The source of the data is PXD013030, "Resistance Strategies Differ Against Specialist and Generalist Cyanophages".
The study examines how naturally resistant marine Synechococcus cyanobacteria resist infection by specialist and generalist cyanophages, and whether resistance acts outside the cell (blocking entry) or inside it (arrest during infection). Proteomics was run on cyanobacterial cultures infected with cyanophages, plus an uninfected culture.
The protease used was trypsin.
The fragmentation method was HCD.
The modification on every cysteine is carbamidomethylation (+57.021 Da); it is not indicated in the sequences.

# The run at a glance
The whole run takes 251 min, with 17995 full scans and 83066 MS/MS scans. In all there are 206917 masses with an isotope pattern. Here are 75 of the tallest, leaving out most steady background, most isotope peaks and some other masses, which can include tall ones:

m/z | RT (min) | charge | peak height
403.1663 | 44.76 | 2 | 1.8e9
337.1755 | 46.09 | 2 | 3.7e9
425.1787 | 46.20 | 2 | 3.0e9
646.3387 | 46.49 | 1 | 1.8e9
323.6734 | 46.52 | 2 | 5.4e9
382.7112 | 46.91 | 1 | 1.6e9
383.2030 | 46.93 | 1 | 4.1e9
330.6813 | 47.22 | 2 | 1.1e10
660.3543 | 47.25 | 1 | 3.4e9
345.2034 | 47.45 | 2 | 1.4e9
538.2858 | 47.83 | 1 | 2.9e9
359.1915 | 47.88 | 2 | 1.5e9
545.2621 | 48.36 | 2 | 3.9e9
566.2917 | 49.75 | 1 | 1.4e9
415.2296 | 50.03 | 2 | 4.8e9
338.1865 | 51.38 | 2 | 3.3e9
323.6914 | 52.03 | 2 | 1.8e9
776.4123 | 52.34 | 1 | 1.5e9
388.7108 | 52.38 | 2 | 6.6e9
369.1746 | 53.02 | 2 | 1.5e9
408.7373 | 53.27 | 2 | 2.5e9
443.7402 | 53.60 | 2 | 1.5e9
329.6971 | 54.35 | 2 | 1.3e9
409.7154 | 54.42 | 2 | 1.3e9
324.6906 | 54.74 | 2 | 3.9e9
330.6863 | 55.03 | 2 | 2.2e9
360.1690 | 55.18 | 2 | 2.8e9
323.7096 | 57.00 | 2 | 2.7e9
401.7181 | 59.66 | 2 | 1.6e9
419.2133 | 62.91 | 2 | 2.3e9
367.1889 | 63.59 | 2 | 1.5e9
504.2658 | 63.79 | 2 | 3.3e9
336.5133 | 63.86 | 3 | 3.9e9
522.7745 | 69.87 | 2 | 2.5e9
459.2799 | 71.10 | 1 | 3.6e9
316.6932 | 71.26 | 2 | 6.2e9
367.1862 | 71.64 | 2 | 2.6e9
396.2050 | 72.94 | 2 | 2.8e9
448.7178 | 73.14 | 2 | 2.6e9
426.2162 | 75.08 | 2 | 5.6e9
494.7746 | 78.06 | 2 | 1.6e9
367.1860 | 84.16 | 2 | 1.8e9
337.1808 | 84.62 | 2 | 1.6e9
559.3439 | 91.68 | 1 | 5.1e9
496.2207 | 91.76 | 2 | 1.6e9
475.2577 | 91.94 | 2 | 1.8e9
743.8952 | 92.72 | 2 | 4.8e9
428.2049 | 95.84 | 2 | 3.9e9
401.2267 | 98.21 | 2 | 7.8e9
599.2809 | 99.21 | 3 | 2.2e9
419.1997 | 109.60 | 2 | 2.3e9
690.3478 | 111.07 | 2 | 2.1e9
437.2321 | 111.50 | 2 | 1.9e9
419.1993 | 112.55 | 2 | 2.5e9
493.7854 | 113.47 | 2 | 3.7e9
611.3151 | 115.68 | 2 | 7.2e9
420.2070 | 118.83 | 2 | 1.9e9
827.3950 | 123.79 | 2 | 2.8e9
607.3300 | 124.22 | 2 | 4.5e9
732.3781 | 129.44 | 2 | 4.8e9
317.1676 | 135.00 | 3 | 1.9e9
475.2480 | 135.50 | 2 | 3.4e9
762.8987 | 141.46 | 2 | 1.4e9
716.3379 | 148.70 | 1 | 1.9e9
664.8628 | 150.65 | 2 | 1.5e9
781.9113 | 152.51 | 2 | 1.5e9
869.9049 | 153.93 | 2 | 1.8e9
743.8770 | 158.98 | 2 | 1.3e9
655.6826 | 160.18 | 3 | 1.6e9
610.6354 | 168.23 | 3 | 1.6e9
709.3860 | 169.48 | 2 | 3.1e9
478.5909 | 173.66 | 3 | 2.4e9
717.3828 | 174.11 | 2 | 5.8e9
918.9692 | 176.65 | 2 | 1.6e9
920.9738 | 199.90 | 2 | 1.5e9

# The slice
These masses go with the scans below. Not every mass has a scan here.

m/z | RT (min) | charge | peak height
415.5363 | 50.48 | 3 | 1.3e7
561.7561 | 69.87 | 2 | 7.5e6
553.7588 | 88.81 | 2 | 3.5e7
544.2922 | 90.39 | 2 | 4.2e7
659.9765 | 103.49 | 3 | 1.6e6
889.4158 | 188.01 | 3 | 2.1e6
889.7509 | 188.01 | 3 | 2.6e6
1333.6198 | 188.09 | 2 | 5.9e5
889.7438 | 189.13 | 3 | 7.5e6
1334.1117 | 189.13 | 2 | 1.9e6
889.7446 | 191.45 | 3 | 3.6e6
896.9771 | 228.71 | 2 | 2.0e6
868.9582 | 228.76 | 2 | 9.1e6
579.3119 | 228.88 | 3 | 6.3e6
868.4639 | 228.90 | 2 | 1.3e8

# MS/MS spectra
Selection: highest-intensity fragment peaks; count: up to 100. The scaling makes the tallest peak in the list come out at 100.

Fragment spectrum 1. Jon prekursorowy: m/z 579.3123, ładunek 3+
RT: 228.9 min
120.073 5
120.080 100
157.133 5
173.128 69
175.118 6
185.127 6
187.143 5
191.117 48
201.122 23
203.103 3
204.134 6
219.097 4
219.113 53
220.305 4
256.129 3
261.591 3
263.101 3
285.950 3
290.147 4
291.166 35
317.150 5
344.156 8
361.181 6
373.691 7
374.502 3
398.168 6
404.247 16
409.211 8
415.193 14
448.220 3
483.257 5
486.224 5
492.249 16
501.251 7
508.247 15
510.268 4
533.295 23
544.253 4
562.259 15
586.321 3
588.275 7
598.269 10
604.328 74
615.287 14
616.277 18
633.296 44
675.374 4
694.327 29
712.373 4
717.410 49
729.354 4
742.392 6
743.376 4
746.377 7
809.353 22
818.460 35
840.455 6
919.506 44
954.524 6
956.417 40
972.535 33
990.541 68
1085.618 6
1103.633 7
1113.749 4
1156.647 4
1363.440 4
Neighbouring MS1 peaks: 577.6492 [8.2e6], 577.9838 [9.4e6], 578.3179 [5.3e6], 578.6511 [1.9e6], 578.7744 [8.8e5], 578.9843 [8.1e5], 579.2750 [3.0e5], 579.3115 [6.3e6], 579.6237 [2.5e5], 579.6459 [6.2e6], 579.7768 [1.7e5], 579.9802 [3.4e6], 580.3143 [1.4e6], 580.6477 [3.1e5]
Explained peaks: 120.080 [imm F] | 157.133 [int(AI-28)] | 173.128 [int(LS-28)] | 185.127 [int(AI)] | 191.117 [a2] | 201.122 [int(LS)] | 203.103 [int(TT)] | 204.134 [y2] | 219.113 [b2] | 290.147 [b3] | 291.166 [y3] | 344.156 [int(AGTN)] | 404.247 [y4] | 448.220 [b5] | 533.295 [y5] | 544.253 [b6-18] | 562.259 [b6] | 586.321 [y6-18] | 604.328 [y6] | 615.287 [b7-18] | 616.277 [b7-17] | 633.296 [b7] | 717.410 [y7] | 729.354 [b8-17] | 746.377 [b8] | 818.460 [y8] | 919.506 [y9] | 972.535 [y10-18] | 990.541 [y10] | 1085.618 [y11-18] | 1103.633 [y11] | 1156.647 [y12-18]
Proposed sequence: FAAGTNAIATTLAELSGK
How sure: high, 99%

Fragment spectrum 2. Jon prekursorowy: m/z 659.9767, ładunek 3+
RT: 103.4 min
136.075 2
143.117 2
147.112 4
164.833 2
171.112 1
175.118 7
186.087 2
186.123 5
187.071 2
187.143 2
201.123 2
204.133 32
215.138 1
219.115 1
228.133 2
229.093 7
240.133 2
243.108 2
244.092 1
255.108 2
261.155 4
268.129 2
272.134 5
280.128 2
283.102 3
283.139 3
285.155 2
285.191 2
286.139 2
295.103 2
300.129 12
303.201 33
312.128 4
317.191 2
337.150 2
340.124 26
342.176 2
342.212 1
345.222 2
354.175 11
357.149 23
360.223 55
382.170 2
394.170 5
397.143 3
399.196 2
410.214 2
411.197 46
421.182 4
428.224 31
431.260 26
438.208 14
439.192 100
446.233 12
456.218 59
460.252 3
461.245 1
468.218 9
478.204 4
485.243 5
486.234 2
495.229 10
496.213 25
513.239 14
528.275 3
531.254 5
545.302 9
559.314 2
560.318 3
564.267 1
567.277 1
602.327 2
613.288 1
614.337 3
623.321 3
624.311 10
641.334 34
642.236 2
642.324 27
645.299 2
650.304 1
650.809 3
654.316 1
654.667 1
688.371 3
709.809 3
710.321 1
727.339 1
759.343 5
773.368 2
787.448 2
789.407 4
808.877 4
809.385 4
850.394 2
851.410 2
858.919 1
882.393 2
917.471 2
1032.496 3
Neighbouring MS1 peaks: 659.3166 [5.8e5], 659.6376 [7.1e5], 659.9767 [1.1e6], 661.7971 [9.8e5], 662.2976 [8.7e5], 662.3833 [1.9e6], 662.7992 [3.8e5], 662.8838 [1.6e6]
Explained peaks: nothing assigned
Proposed sequence: not identified

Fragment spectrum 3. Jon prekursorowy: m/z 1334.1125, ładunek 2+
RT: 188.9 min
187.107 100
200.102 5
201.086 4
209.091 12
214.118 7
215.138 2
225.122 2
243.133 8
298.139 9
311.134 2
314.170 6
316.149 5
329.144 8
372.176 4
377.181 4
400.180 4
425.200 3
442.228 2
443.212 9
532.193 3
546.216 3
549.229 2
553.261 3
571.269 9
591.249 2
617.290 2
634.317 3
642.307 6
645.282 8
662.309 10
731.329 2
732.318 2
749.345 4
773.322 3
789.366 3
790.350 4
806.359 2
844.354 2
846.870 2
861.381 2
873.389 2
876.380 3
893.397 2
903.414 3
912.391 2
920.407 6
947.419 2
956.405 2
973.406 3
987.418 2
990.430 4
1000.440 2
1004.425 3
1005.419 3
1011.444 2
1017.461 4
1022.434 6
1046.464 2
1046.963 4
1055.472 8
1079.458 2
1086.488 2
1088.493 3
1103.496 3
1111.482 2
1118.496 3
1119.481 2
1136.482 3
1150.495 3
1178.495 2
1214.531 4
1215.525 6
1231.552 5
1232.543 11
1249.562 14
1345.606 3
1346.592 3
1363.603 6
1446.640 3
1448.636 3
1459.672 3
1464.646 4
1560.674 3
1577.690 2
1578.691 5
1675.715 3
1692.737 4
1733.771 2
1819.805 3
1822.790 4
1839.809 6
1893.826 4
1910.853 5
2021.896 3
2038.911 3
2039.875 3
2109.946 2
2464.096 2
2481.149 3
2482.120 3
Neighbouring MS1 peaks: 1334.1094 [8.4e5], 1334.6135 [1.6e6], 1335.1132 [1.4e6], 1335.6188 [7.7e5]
Explained peaks: 187.107 [y2] | 200.102 [int(AQ)] | 201.086 [int(AE)] | 214.118 [b2] | 215.138 [int(EL-28)] | 225.122 [int(EL-18)] | 243.133 [int(EL)] | 298.139 [y3-18] | 311.134 [int(QAE-18)] | 314.170 [int(AEL)] | 316.149 [y3] | 329.144 [int(QAE)] | 372.176 [int(ELE)] | 377.181 [b3] | 400.180 [int(AQAE)] | 442.228 [int(QAEL)] | 443.212 [int(AELE)] | 549.229 [b5] | 634.317 [a6] | 645.282 [b6-17] | 662.309 [b6] | 731.329 [b7-18] | 732.318 [b7-17] | 749.345 [b7] | 806.359 [b8] | 876.380 [b9-17] | 893.397 [b9] | 1004.425 [b10-18] | 1005.419 [b10-17] | 1022.434 [b10] | 1079.458 [b11] | 1136.482 [b12] | 1231.552 [b13-18] | 1232.543 [b13-17] | 1249.562 [b13] | 1345.606 [b14-18] | 1346.592 [b14-17] | 1363.603 [b14] | 1446.640 [b15-18] | 1464.646 [b15] | 1560.674 [b16-18] | 1578.691 [b16] | 1675.715 [b17-17] | 1692.737 [b17] | 1822.790 [b18-17] | 1839.809 [b18] | 1893.826 [b19-17] | 1910.853 [b19] | 2021.896 [b20-17] | 2038.911 [b20] | 2109.946 [b21] | 2464.096 [b24-17]
Proposed sequence: VNYN(+0.98)GISGSEGGINTNNFAQAELEPA
How sure: fairly high, 90%

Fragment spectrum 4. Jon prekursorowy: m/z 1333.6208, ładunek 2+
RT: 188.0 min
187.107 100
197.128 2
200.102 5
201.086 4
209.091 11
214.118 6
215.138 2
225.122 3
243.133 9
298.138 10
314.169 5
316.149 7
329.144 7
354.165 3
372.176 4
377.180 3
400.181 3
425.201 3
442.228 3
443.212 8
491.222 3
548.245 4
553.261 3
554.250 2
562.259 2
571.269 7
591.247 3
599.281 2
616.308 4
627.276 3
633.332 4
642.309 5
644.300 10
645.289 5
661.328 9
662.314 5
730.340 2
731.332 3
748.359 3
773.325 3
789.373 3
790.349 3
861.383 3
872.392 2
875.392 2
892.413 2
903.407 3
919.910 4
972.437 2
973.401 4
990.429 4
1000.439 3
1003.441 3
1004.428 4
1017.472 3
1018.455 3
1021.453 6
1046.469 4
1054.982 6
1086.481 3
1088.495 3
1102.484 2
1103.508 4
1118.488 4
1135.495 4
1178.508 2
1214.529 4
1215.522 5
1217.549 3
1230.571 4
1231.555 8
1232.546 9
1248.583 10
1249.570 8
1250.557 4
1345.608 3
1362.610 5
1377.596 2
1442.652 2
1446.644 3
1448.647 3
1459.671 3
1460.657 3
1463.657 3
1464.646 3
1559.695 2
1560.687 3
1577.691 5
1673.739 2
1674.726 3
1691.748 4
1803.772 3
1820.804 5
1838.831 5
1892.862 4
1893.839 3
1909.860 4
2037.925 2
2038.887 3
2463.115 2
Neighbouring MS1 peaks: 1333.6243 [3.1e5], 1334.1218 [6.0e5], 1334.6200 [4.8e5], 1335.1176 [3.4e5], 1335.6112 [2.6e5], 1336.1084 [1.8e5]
Relative to scan 3, this peptide measures about 0.98 Da lighter. The peaks in common include that scan's b2, b3, y2 and y3. Moved by the same mass: scan 3's b5 to 548.245, b6 to 661.328, b7 to 748.359, b9 to 892.413, b10 to 1021.453.
Explained peaks: 187.107 [y2] | 200.102 [int(AQ)] | 201.086 [int(AE)] | 214.118 [b2] | 215.138 [int(EL-28)] | 225.122 [int(EL-18)] | 243.133 [int(EL)] | 298.138 [y3-18] | 314.169 [int(AEL)] | 316.149 [y3] | 329.144 [int(QAE)] | 354.165 [int(ELE-18)] | 372.176 [int(ELE)] | 377.180 [b3] | 400.181 [int(AQAE)] | 442.228 [int(QAEL)] | 443.212 [int(AELE)] | 491.222 [b4] | 548.245 [b5] | 633.332 [a6] | 644.300 [b6-17] | 661.328 [b6] | 731.332 [b7-17] | 748.359 [b7] | 875.392 [b9-17] | 892.413 [b9] | 1003.441 [b10-18] | 1004.428 [b10-17] | 1021.453 [b10] | 1135.495 [b12] | 1230.571 [b13-18] | 1231.555 [b13-17] | 1248.583 [b13] | 1345.608 [b14-17] | 1446.644 [b15-17] | 1463.657 [b15] | 1559.695 [b16-18] | 1560.687 [b16-17] | 1673.739 [b17-18] | 1674.726 [b17-17] | 1691.748 [b17] | 1820.804 [b18-18] | 1838.831 [b18] | 1909.860 [b19] | 2037.925 [b20] | 2463.115 [b24-17]
Proposed sequence: VNYNGISGSEGGINTNNFAQAELEPA
How sure: fairly high, 95%
Other candidates: NVYNGISGSEGGINTNNFAQAELEPA - very low, 5%

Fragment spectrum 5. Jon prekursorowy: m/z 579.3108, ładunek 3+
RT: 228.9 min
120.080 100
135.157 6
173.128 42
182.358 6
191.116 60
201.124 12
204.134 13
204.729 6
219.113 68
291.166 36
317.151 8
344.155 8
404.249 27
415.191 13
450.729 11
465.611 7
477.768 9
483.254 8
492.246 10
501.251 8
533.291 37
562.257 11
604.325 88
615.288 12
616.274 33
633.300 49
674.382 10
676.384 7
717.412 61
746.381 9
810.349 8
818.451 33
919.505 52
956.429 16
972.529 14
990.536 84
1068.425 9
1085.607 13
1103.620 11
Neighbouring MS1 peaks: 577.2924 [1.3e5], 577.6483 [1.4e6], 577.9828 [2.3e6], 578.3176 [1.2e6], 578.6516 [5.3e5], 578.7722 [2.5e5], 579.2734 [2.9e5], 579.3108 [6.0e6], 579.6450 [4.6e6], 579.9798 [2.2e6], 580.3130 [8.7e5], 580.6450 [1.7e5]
The same precursor as scan 1 and at about the same time. The peaks in common include that scan's y4, y5, y6, y7, y8, y9, y10 and y11.
Explained peaks: 120.080 [imm F] | 173.128 [int(LS-28)] | 191.116 [a2] | 201.124 [int(LS)] | 204.134 [y2] | 219.113 [b2] | 291.166 [y3] | 344.155 [int(AGTN)] | 404.249 [y4] | 533.291 [y5] | 562.257 [b6] | 604.325 [y6] | 615.288 [b7-18] | 616.274 [b7-17] | 633.300 [b7] | 717.412 [y7] | 746.381 [b8] | 818.451 [y8] | 919.505 [y9] | 972.529 [y10-18] | 990.536 [y10] | 1085.607 [y11-18] | 1103.620 [y11]
Proposed sequence: FAAGTNAIATTLAELSGK
How sure: high, 99%

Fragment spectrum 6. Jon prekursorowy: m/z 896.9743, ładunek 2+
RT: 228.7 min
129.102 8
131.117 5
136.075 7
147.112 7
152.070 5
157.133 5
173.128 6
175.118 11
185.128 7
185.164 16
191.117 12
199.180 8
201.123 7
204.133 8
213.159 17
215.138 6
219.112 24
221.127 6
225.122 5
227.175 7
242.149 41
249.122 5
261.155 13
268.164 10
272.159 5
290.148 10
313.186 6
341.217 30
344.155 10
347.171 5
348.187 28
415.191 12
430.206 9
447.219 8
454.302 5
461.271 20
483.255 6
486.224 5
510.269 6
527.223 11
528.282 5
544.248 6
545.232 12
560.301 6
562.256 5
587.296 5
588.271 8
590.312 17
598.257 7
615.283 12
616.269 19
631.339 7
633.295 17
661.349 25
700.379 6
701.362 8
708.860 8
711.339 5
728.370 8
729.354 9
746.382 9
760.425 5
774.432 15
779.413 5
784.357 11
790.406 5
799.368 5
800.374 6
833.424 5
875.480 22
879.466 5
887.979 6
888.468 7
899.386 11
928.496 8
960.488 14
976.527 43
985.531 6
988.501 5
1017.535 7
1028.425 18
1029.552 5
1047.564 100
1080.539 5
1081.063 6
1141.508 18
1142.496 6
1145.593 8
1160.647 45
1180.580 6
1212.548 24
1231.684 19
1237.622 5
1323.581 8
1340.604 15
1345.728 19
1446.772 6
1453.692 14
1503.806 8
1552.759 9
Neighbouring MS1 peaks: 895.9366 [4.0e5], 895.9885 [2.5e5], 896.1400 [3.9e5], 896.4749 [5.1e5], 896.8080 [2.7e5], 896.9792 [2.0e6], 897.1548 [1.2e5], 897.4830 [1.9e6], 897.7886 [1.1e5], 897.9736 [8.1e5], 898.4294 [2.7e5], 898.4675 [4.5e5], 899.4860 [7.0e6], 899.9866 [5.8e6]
Explained peaks: nothing assigned
Proposed sequence: no confident match

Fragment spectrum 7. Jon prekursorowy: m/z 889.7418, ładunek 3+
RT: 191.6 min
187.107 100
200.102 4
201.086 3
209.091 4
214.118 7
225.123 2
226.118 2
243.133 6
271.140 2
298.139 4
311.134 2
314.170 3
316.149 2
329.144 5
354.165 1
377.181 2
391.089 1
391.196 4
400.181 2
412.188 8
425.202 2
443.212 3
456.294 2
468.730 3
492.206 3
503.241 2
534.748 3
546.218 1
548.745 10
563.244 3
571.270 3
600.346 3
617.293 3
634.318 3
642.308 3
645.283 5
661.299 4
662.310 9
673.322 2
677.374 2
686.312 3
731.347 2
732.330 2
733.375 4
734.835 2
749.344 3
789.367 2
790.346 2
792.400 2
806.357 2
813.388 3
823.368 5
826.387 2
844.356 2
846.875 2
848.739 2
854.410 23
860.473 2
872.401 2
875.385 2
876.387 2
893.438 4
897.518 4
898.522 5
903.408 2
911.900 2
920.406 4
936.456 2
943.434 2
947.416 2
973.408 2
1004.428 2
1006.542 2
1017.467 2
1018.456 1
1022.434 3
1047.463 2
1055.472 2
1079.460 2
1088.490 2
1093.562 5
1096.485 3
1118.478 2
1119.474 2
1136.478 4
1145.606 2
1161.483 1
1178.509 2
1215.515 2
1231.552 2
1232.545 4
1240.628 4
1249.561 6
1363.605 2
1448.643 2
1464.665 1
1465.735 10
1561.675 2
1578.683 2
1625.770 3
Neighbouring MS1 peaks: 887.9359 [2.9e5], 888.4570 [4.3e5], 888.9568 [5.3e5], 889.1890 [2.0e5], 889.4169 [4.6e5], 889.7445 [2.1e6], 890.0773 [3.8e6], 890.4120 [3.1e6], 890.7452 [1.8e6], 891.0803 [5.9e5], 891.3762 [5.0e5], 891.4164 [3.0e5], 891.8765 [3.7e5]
Same neutral mass as scan 3, in a different charge state, but 3 min later. Shared peaks include scan 3's b11, b12, b13, b14, b15, b16, y2 and y3.
Explained peaks: 187.107 [y2] | 200.102 [int(AQ)] | 201.086 [int(AE)] | 214.118 [b2] | 225.123 [int(EL-18)] | 243.133 [int(EL)] | 271.140 [int(AQA)] | 298.139 [y3-18] | 311.134 [int(QAE-18)] | 314.170 [int(AEL)] | 316.149 [y3] | 329.144 [int(QAE)] | 377.181 [b3] | 400.181 [int(AQAE)] | 443.212 [int(AELE)] | 492.206 [b4] | 634.318 [a6] | 645.283 [b6-17] | 662.310 [b6] | 749.344 [b7] | 806.357 [b8] | 875.385 [b9-18] | 876.387 [b9-18 isotope] | 1004.428 [b10-18] | 1022.434 [b10] | 1079.460 [b11] | 1118.478 [b12-18] | 1119.474 [b12-18 isotope] | 1136.478 [b12] | 1231.552 [b13-18] | 1232.545 [b13-17] | 1249.561 [b13] | 1363.605 [b14] | 1464.665 [b15] | 1561.675 [b16-17] | 1578.683 [b16]
Proposed sequence: VNYN(+0.98)GISGSEGGINTNNFAQAELEPA
How sure: high, 98%

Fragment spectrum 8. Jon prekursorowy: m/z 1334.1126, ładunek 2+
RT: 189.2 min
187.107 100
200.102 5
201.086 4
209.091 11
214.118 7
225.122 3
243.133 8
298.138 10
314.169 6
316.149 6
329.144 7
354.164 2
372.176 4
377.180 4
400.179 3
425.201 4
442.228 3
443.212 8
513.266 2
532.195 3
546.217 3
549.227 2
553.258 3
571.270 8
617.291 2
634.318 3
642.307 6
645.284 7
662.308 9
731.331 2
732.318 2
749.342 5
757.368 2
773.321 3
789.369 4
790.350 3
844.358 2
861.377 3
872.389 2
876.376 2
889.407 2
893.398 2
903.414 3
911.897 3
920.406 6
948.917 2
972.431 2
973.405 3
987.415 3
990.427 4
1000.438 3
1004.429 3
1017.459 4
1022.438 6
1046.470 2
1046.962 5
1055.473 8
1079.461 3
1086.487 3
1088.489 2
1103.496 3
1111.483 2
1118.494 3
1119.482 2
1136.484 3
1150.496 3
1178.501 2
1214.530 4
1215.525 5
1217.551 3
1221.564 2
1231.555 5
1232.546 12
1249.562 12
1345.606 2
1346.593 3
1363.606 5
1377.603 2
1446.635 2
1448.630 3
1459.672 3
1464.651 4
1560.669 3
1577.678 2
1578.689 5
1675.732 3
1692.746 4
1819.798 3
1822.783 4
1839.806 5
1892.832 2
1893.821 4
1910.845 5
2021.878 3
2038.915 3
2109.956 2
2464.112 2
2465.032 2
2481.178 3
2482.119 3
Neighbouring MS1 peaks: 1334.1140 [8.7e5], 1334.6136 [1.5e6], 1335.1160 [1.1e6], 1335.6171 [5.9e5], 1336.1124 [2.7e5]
The same precursor as scan 3 and at about the same time. Shared peaks include that scan's b16, b17, b18, b19, b20, b21, y2 and y3.
Explained peaks: 187.107 [y2] | 200.102 [int(AQ)] | 201.086 [int(AE)] | 214.118 [b2] | 225.122 [int(EL-18)] | 243.133 [int(EL)] | 298.138 [y3-18] | 314.169 [int(AEL)] | 316.149 [y3] | 329.144 [int(QAE)] | 354.164 [int(ELE-18)] | 372.176 [int(ELE)] | 377.180 [b3] | 400.179 [int(AQAE)] | 442.228 [int(QAEL)] | 443.212 [int(AELE)] | 532.195 [b5-17] | 549.227 [b5] | 634.318 [a6] | 645.284 [b6-17] | 662.308 [b6] | 731.331 [b7-18] | 732.318 [b7-17] | 749.342 [b7] | 757.368 [y7] | 876.376 [b9-17] | 893.398 [b9] | 1004.429 [b10-18] | 1022.438 [b10] | 1079.461 [b11] | 1136.484 [b12] | 1221.564 [a13] | 1231.555 [b13-18] | 1232.546 [b13-17] | 1249.562 [b13] | 1345.606 [b14-18] | 1363.606 [b14] | 1446.635 [b15-18] | 1464.651 [b15] | 1578.689 [b16] | 1692.746 [b17] | 1822.783 [b18-17] | 1839.806 [b18] | 1892.832 [b19-18] | 1893.821 [b19-17] | 1910.845 [b19] | 2021.878 [b20-17] | 2038.915 [b20] | 2109.956 [b21]
Proposed sequence: VNYN(+0.98)GISGSEGGINTNNFAQAELEPA
How sure: fairly high, 90%

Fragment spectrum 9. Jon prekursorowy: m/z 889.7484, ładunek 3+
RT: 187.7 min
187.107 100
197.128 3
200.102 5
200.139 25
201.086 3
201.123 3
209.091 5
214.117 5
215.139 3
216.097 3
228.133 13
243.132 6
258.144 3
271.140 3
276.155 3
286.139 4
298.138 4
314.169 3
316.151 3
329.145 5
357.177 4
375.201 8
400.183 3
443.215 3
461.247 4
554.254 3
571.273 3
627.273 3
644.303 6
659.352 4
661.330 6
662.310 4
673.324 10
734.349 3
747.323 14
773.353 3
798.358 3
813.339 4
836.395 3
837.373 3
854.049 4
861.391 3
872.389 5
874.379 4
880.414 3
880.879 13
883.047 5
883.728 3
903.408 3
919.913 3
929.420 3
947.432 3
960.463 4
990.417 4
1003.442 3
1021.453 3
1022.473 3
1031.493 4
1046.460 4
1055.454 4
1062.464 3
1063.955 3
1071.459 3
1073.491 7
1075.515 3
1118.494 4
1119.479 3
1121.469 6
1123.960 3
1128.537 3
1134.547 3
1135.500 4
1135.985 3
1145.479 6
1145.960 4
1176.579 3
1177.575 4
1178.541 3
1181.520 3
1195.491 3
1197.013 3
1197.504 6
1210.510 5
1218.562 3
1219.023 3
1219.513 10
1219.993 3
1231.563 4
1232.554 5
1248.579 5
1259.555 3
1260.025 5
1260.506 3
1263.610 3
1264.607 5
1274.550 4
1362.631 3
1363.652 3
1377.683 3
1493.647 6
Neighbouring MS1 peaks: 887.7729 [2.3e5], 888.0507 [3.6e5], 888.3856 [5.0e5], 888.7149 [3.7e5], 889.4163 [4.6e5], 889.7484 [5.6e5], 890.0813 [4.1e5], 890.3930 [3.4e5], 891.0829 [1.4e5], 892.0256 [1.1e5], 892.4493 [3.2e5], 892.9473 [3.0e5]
Explained peaks: 187.107 [y2] | 214.117 [b2] | 228.133 [int(GGI)] | 258.144 [int(GIS)] | 271.140 [int(AQA)] | 298.138 [y3-18] | 314.169 [int(AEL)] | 316.151 [y3] | 329.145 [int(QAE)] | 357.177 [int(EGGI)] | 400.183 [int(AQAE)] | 443.215 [int(AELE)] | 644.303 [b6-17] | 661.330 [b6] | 883.728 [p-17(3+)] | 1003.442 [b10-18] | 1021.453 [b10] | 1135.500 [b12] | 1231.563 [b13-17] | 1248.579 [b13] | 1362.631 [b14]
Proposed sequence: VNYNGISGSEGGINTNNFAQAELEPA isolated at M+1
How sure: medium, 80%

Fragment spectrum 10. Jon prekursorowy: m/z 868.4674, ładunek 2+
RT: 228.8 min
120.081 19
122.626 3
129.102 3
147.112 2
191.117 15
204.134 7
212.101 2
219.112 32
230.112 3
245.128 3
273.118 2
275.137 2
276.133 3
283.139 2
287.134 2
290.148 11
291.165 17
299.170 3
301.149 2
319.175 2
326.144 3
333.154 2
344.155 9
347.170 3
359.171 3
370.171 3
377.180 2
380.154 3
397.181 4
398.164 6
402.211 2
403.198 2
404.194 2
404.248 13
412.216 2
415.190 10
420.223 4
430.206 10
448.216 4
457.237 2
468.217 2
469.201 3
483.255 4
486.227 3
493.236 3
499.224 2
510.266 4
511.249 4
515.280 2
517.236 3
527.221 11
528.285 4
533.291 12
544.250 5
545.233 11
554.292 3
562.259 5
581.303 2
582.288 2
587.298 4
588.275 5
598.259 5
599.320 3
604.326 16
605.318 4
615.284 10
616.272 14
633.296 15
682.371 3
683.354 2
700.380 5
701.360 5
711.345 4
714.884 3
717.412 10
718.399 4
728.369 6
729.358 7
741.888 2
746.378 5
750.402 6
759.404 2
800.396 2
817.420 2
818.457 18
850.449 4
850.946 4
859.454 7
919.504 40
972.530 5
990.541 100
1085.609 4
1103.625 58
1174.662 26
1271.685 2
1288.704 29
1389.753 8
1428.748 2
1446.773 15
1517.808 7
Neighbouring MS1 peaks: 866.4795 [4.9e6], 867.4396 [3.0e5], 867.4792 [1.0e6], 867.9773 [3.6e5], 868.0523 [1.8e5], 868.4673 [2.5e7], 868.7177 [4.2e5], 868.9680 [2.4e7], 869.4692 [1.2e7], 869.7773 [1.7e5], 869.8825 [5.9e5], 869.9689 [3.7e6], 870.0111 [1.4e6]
Same neutral mass as scan 1, at another charge and at about the same time. Recurring here: scan 1's y4, y5, y6, y7, y8, y9, y10 and y11.
Explained peaks: 120.081 [imm F] | 129.102 [y1-18] | 147.112 [y1] | 191.117 [a2] | 204.134 [y2] | 212.101 [int(AGT-18)] | 219.112 [b2] | 230.112 [int(AGT)] | 273.118 [int(GTN)] | 287.134 [int(TNA)] | 290.148 [b3] | 291.165 [y3] | 299.170 [int(NAI)] | 301.149 [int(AAGT)] | 319.175 [a4] | 344.155 [int(AGTN)] | 347.170 [b4] | 404.248 [y4] | 420.223 [a5] | 430.206 [b5-18] | 448.216 [b5] | 515.280 [y5-18] | 533.291 [y5] | 544.250 [b6-18] | 545.233 [b6-17] | 562.259 [b6] | 587.298 [y6-17] | 604.326 [y6] | 615.284 [b7-18] | 616.272 [b7-17] | 633.296 [b7] | 700.380 [y7-17] | 714.884 [y15-18(2+)] | 717.412 [y7] | 728.369 [b8-18] | 729.358 [b8-17] | 746.378 [b8] | 750.402 [y16-18(2+)] | 759.404 [y16(2+)] | 800.396 [b9-17] | 817.420 [b9] | 818.457 [y8] | 859.454 [p-18(2+)] | 919.504 [y9] | 972.530 [y10-18] | 990.541 [y10] | 1085.609 [y11-18] | 1103.625 [y11] | 1174.662 [y12] | 1271.685 [y13-17] | 1288.704 [y13] | 1389.753 [y14] | 1446.773 [y15] | 1517.808 [y16]
Proposed sequence: FAAGTNAIATTLAELSGK
How sure: high, 99%

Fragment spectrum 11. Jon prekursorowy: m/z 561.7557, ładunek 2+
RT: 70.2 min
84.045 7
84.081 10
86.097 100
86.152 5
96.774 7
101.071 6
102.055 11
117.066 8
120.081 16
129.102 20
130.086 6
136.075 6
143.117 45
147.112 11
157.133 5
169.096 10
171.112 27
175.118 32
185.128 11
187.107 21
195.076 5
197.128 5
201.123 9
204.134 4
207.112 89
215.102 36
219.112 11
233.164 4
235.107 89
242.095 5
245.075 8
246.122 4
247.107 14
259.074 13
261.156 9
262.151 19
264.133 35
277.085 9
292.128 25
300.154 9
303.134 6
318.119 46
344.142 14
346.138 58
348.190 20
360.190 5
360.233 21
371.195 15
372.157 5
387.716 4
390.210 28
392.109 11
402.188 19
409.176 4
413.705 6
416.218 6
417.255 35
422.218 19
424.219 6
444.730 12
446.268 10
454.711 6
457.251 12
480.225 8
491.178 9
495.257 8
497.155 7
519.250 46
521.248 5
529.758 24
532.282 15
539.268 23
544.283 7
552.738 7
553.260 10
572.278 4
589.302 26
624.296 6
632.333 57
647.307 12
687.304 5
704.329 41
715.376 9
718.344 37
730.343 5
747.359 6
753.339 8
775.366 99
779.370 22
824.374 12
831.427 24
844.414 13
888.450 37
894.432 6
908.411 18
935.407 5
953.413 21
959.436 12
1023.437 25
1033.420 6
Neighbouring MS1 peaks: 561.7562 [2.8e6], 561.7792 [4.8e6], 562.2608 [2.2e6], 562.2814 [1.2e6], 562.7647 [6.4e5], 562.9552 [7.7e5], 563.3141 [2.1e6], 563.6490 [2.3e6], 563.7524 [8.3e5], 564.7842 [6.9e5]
Explained peaks: 84.045 [imm E-18] | 86.097 [imm L/I] | 101.071 [imm Q] | 102.055 [imm E] | 175.118 [y1] | 187.107 [a2] | 215.102 [b2] | 262.151 [y2] | 344.142 [b3] | 390.210 [y3] | 392.109 [int(DEM(+15.99))] | 454.711 [y7(2+)] | 491.178 [b4] | 519.250 [y4] | 529.758 [p-64(2+)] | 632.333 [y5] | 779.370 [y6] | 844.414 [y7-64] | 908.411 [y7] | 959.436 [y8-64] | 1023.437 [y8]
Proposed sequence: VDEM(+15.99)LEQSR
How sure: high, 99%

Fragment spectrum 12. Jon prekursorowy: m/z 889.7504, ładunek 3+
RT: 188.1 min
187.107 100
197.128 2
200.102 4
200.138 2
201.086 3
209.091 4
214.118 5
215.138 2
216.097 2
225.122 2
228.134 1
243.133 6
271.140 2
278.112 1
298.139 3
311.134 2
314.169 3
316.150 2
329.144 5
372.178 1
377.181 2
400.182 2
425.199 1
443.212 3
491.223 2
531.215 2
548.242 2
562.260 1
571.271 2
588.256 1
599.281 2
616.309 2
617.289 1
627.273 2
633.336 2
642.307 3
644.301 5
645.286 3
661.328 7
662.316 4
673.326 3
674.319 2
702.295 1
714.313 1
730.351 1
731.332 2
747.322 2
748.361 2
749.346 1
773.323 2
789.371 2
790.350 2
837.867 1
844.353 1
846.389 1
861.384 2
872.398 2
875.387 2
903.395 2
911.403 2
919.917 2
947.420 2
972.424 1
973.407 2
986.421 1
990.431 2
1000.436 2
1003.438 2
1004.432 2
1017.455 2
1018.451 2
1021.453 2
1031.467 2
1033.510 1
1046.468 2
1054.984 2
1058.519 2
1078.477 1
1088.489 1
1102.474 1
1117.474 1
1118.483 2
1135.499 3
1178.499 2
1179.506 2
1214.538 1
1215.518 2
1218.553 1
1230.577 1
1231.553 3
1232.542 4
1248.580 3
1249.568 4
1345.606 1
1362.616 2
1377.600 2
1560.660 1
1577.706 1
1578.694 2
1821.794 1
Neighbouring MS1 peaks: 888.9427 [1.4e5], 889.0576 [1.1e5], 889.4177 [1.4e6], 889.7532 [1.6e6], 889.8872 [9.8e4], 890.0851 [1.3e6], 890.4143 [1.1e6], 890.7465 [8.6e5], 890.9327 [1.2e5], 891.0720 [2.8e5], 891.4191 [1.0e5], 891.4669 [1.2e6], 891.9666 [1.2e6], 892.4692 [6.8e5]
Explained peaks: 187.107 [y2] | 200.102 [int(AQ)] | 200.138 [int(IN-28)] | 201.086 [int(AE)] | 214.118 [b2] | 215.138 [int(EL-28)] | 216.097 [int(NT)] | 225.122 [int(EL-18)] | 228.134 [int(IN)] | 243.133 [int(EL)] | 271.140 [int(AQA)] | 278.112 [int(NY)] | 298.139 [y3-18] | 311.134 [int(QAE-18)] | 314.169 [int(AEL)] | 316.150 [y3] | 329.144 [int(QAE)] | 372.178 [int(ELE)] | 377.181 [b3] | 400.182 [int(AQAE)] | 443.212 [int(AELE)] | 491.223 [b4] | 531.215 [b5-17] | 548.242 [b5] | 633.336 [a6] | 644.301 [b6-17] | 661.328 [b6] | 730.351 [b7-18] | 731.332 [b7-17] | 748.361 [b7] | 875.387 [b9-17] | 1003.438 [b10-18] | 1004.432 [b10-17] | 1021.453 [b10] | 1078.477 [b11] | 1135.499 [b12] | 1230.577 [b13-18] | 1231.553 [b13-17] | 1248.580 [b13] | 1345.606 [b14-17] | 1362.616 [b14] | 1577.706 [b16] | 1821.794 [b18-17]
Proposed sequence: VNYNGISGSEGGINTNNFAQAELEPA isolated at M+1
How sure: fairly high, 95%

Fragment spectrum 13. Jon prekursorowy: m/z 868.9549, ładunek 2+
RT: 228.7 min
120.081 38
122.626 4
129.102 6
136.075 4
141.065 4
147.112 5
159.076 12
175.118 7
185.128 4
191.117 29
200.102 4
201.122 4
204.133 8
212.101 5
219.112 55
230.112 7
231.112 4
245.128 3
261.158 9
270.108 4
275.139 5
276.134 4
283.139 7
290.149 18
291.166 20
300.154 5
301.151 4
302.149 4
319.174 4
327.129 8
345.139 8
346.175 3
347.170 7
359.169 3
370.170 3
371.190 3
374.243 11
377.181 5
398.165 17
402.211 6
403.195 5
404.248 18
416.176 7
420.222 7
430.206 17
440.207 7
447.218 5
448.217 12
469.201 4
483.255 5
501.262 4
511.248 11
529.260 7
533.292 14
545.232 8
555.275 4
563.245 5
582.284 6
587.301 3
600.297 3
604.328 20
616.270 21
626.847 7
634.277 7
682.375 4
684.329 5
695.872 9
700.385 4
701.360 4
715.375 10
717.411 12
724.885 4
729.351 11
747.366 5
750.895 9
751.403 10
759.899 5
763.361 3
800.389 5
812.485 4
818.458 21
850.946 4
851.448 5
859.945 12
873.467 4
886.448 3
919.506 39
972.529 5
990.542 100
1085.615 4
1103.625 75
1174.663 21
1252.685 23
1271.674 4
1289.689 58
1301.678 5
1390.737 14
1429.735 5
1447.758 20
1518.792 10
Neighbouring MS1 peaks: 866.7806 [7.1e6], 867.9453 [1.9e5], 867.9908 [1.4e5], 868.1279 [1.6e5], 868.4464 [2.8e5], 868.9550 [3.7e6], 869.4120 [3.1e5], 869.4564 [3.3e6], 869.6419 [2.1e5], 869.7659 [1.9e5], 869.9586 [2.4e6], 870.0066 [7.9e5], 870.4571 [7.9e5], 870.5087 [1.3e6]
Against scan 10, the neutral mass is about 0.97 Da heavier. The peaks in common include scan 10's y5, y6, y7, y8, y9, y10, y11 and y12. Moved by the same mass: that scan's b6 to 563.245, b7 to 634.277, b8 to 747.366, y13 to 1289.689, y14 to 1390.737.
Explained peaks: 120.081 [imm F] | 129.102 [y1-18] | 141.065 [int(GT-18)] | 147.112 [y1] | 159.076 [int(GT)] | 185.128 [int(AI)] | 191.117 [a2] | 200.102 [int(AAG)] | 201.122 [int(LS)] | 204.133 [y2] | 212.101 [int(AGT-18)] | 219.112 [b2] | 230.112 [int(AGT)] | 290.149 [b3] | 291.166 [y3] | 300.154 [int(N(+0.98)AI)] | 301.151 [int(AAGT)] | 319.174 [a4] | 345.139 [int(AGTN(+0.98))] | 347.170 [b4] | 371.190 [int(N(+0.98)AIA)] | 404.248 [y4] | 420.222 [a5] | 430.206 [b5-18] | 448.217 [b5] | 533.292 [y5] | 545.232 [b6-18] | 563.245 [b6] | 587.301 [y6-17] | 604.328 [y6] | 616.270 [b7-18] | 634.277 [b7] | 695.872 [y14(2+)] | 700.385 [y7-17] | 715.375 [y15-18(2+)] | 717.411 [y7] | 729.351 [b8-18] | 747.366 [b8] | 750.895 [y16-18(2+)] | 751.403 [y16-18(2+) isotope] | 759.899 [y16(2+)] | 800.389 [b9-18] | 818.458 [y8] | 859.945 [p-18(2+)] | 919.506 [y9] | 972.529 [y10-18] | 990.542 [y10] | 1085.615 [y11-18] | 1103.625 [y11] | 1174.663 [y12] | 1271.674 [y13-18] | 1289.689 [y13] | 1390.737 [y14] | 1447.758 [y15] | 1518.792 [y16]
Proposed sequence: FAAGTN(+0.98)AIATTLAELSGK
How sure: high, 99%

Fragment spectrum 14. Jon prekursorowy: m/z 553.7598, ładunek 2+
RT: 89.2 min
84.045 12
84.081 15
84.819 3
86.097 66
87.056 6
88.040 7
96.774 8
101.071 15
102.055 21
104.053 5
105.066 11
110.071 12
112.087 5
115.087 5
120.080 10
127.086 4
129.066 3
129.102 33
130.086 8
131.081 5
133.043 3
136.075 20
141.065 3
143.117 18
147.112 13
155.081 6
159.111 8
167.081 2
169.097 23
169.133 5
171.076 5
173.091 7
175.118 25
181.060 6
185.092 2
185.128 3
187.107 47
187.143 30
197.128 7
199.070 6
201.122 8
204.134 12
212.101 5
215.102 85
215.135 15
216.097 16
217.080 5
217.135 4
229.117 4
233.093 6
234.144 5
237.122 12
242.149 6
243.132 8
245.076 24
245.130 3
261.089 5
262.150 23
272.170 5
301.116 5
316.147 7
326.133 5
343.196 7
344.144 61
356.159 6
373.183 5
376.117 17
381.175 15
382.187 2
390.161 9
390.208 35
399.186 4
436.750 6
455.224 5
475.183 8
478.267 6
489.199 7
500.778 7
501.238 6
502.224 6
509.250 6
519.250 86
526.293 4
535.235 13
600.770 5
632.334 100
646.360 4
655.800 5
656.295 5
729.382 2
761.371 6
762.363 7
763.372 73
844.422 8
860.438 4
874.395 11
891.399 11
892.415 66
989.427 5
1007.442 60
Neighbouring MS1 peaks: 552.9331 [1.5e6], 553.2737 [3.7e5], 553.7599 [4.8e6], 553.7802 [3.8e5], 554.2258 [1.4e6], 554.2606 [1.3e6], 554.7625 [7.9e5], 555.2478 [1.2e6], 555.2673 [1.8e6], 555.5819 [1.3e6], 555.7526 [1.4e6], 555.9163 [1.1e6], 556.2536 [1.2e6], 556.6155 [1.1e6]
Relative to scan 11, the neutral mass is about 15.99 Da lighter. Shared peaks include scan 11's b2, b3, y1, y2, y3, y4 and y5. Shifted by that mass: that scan's b4 to 475.183, y6 to 763.372, y7 to 892.415, y8 to 1007.442.
Explained peaks: 84.045 [imm E-18] | 86.097 [imm L/I] | 88.040 [imm D] | 101.071 [imm Q] | 102.055 [imm E] | 104.053 [imm M] | 112.087 [imm R-17] | 175.118 [y1] | 187.107 [a2] | 215.102 [b2] | 216.097 [int(QS)] | 217.080 [int(DE-28)] | 217.135 [int(ML-28)] | 233.093 [int(EM-28)] | 243.132 [int(LE)] | 245.076 [int(DE)] | 245.130 [int(ML)] | 261.089 [int(EM)] | 262.150 [y2] | 316.147 [a3] | 326.133 [b3-18] | 344.144 [b3] | 373.183 [y3-17] | 376.117 [int(DEM)] | 382.187 [y6(2+)] | 390.208 [y3] | 475.183 [b4] | 489.199 [int(DEML)] | 501.238 [y4-18] | 502.224 [y4-17] | 519.250 [y4] | 632.334 [y5] | 763.372 [y6] | 892.415 [y7] | 989.427 [y8-18] | 1007.442 [y8]
Proposed sequence: VDEMLEQSR
How sure: high, 99%

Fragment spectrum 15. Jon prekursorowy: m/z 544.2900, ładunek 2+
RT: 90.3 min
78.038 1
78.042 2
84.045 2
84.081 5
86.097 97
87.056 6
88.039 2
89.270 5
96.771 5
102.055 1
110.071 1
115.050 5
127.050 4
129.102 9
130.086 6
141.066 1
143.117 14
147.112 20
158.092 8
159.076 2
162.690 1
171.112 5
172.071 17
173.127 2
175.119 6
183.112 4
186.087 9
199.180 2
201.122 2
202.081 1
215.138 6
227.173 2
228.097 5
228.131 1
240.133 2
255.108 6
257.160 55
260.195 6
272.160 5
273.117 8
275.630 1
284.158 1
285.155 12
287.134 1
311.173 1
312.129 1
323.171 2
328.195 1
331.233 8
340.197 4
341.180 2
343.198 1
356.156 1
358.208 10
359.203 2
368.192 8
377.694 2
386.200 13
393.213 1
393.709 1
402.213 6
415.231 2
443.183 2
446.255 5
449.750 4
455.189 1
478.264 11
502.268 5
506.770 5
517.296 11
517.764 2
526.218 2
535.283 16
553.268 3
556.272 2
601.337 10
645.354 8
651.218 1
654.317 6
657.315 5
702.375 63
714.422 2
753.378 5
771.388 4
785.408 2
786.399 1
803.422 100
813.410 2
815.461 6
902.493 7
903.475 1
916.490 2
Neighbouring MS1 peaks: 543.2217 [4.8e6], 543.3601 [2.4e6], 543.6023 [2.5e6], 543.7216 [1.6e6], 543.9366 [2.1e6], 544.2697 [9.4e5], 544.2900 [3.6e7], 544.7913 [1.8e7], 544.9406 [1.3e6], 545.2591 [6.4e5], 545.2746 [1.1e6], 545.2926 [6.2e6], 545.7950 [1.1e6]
Explained peaks: 84.045 [imm Q-17] | 84.081 [imm K-17] | 86.097 [imm L/I] | 87.056 [a2] | 88.039 [imm D] | 115.050 [b2] | 129.102 [y1-18] | 130.086 [y1-17] | 141.066 [int(TG-18)] | 143.117 [int(GL-28)] | 147.112 [y1] | 158.092 [int(GQ-28)] | 159.076 [int(TG)] | 171.112 [int(GL)] | 172.071 [b3] | 186.087 [int(GQ)] | 215.138 [int(LT)] | 228.131 [int(GGL)] | 257.160 [a4] | 260.195 [y2] | 272.160 [int(GLT)] | 285.155 [b4] | 287.134 [int(TGQ)] | 331.233 [y3] | 358.208 [a5] | 368.192 [b5-18] | 386.200 [b5] | 393.213 [y8-18(2+)] | 402.213 [y8(2+)] | 446.255 [y4] | 449.750 [y9-18(2+)] | 478.264 [y10-18(2+)] | 506.770 [y11-18(2+)] | 517.296 [y5] | 535.283 [p-18(2+)] | 553.268 [b7-18] | 645.354 [y6] | 702.375 [y7] | 785.408 [y8-18] | 786.399 [y8-17] | 803.422 [y8]
Proposed sequence: GGGLTGQADAIK
How sure: high, 99%

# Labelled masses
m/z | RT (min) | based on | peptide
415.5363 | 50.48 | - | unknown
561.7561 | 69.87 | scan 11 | VDEM(+15.99)LEQSR
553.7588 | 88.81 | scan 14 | VDEMLEQSR
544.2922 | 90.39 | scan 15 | GGGLTGQADAIK
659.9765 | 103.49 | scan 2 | unknown
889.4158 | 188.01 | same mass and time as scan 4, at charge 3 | VNYNGISGSEGGINTNNFAQAELEPA
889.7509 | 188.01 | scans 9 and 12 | VNYNGISGSEGGINTNNFAQAELEPA isolated at M+1
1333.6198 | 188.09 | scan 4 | VNYNGISGSEGGINTNNFAQAELEPA
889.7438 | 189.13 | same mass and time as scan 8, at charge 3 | VNYN(+0.98)GISGSEGGINTNNFAQAELEPA
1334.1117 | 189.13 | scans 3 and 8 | VNYN(+0.98)GISGSEGGINTNNFAQAELEPA
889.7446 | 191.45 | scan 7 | VNYN(+0.98)GISGSEGGINTNNFAQAELEPA
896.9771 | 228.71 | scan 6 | unknown
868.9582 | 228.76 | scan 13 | FAAGTN(+0.98)AIATTLAELSGK
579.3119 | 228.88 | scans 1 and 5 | FAAGTNAIATTLAELSGK
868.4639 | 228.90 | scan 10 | FAAGTNAIATTLAELSGK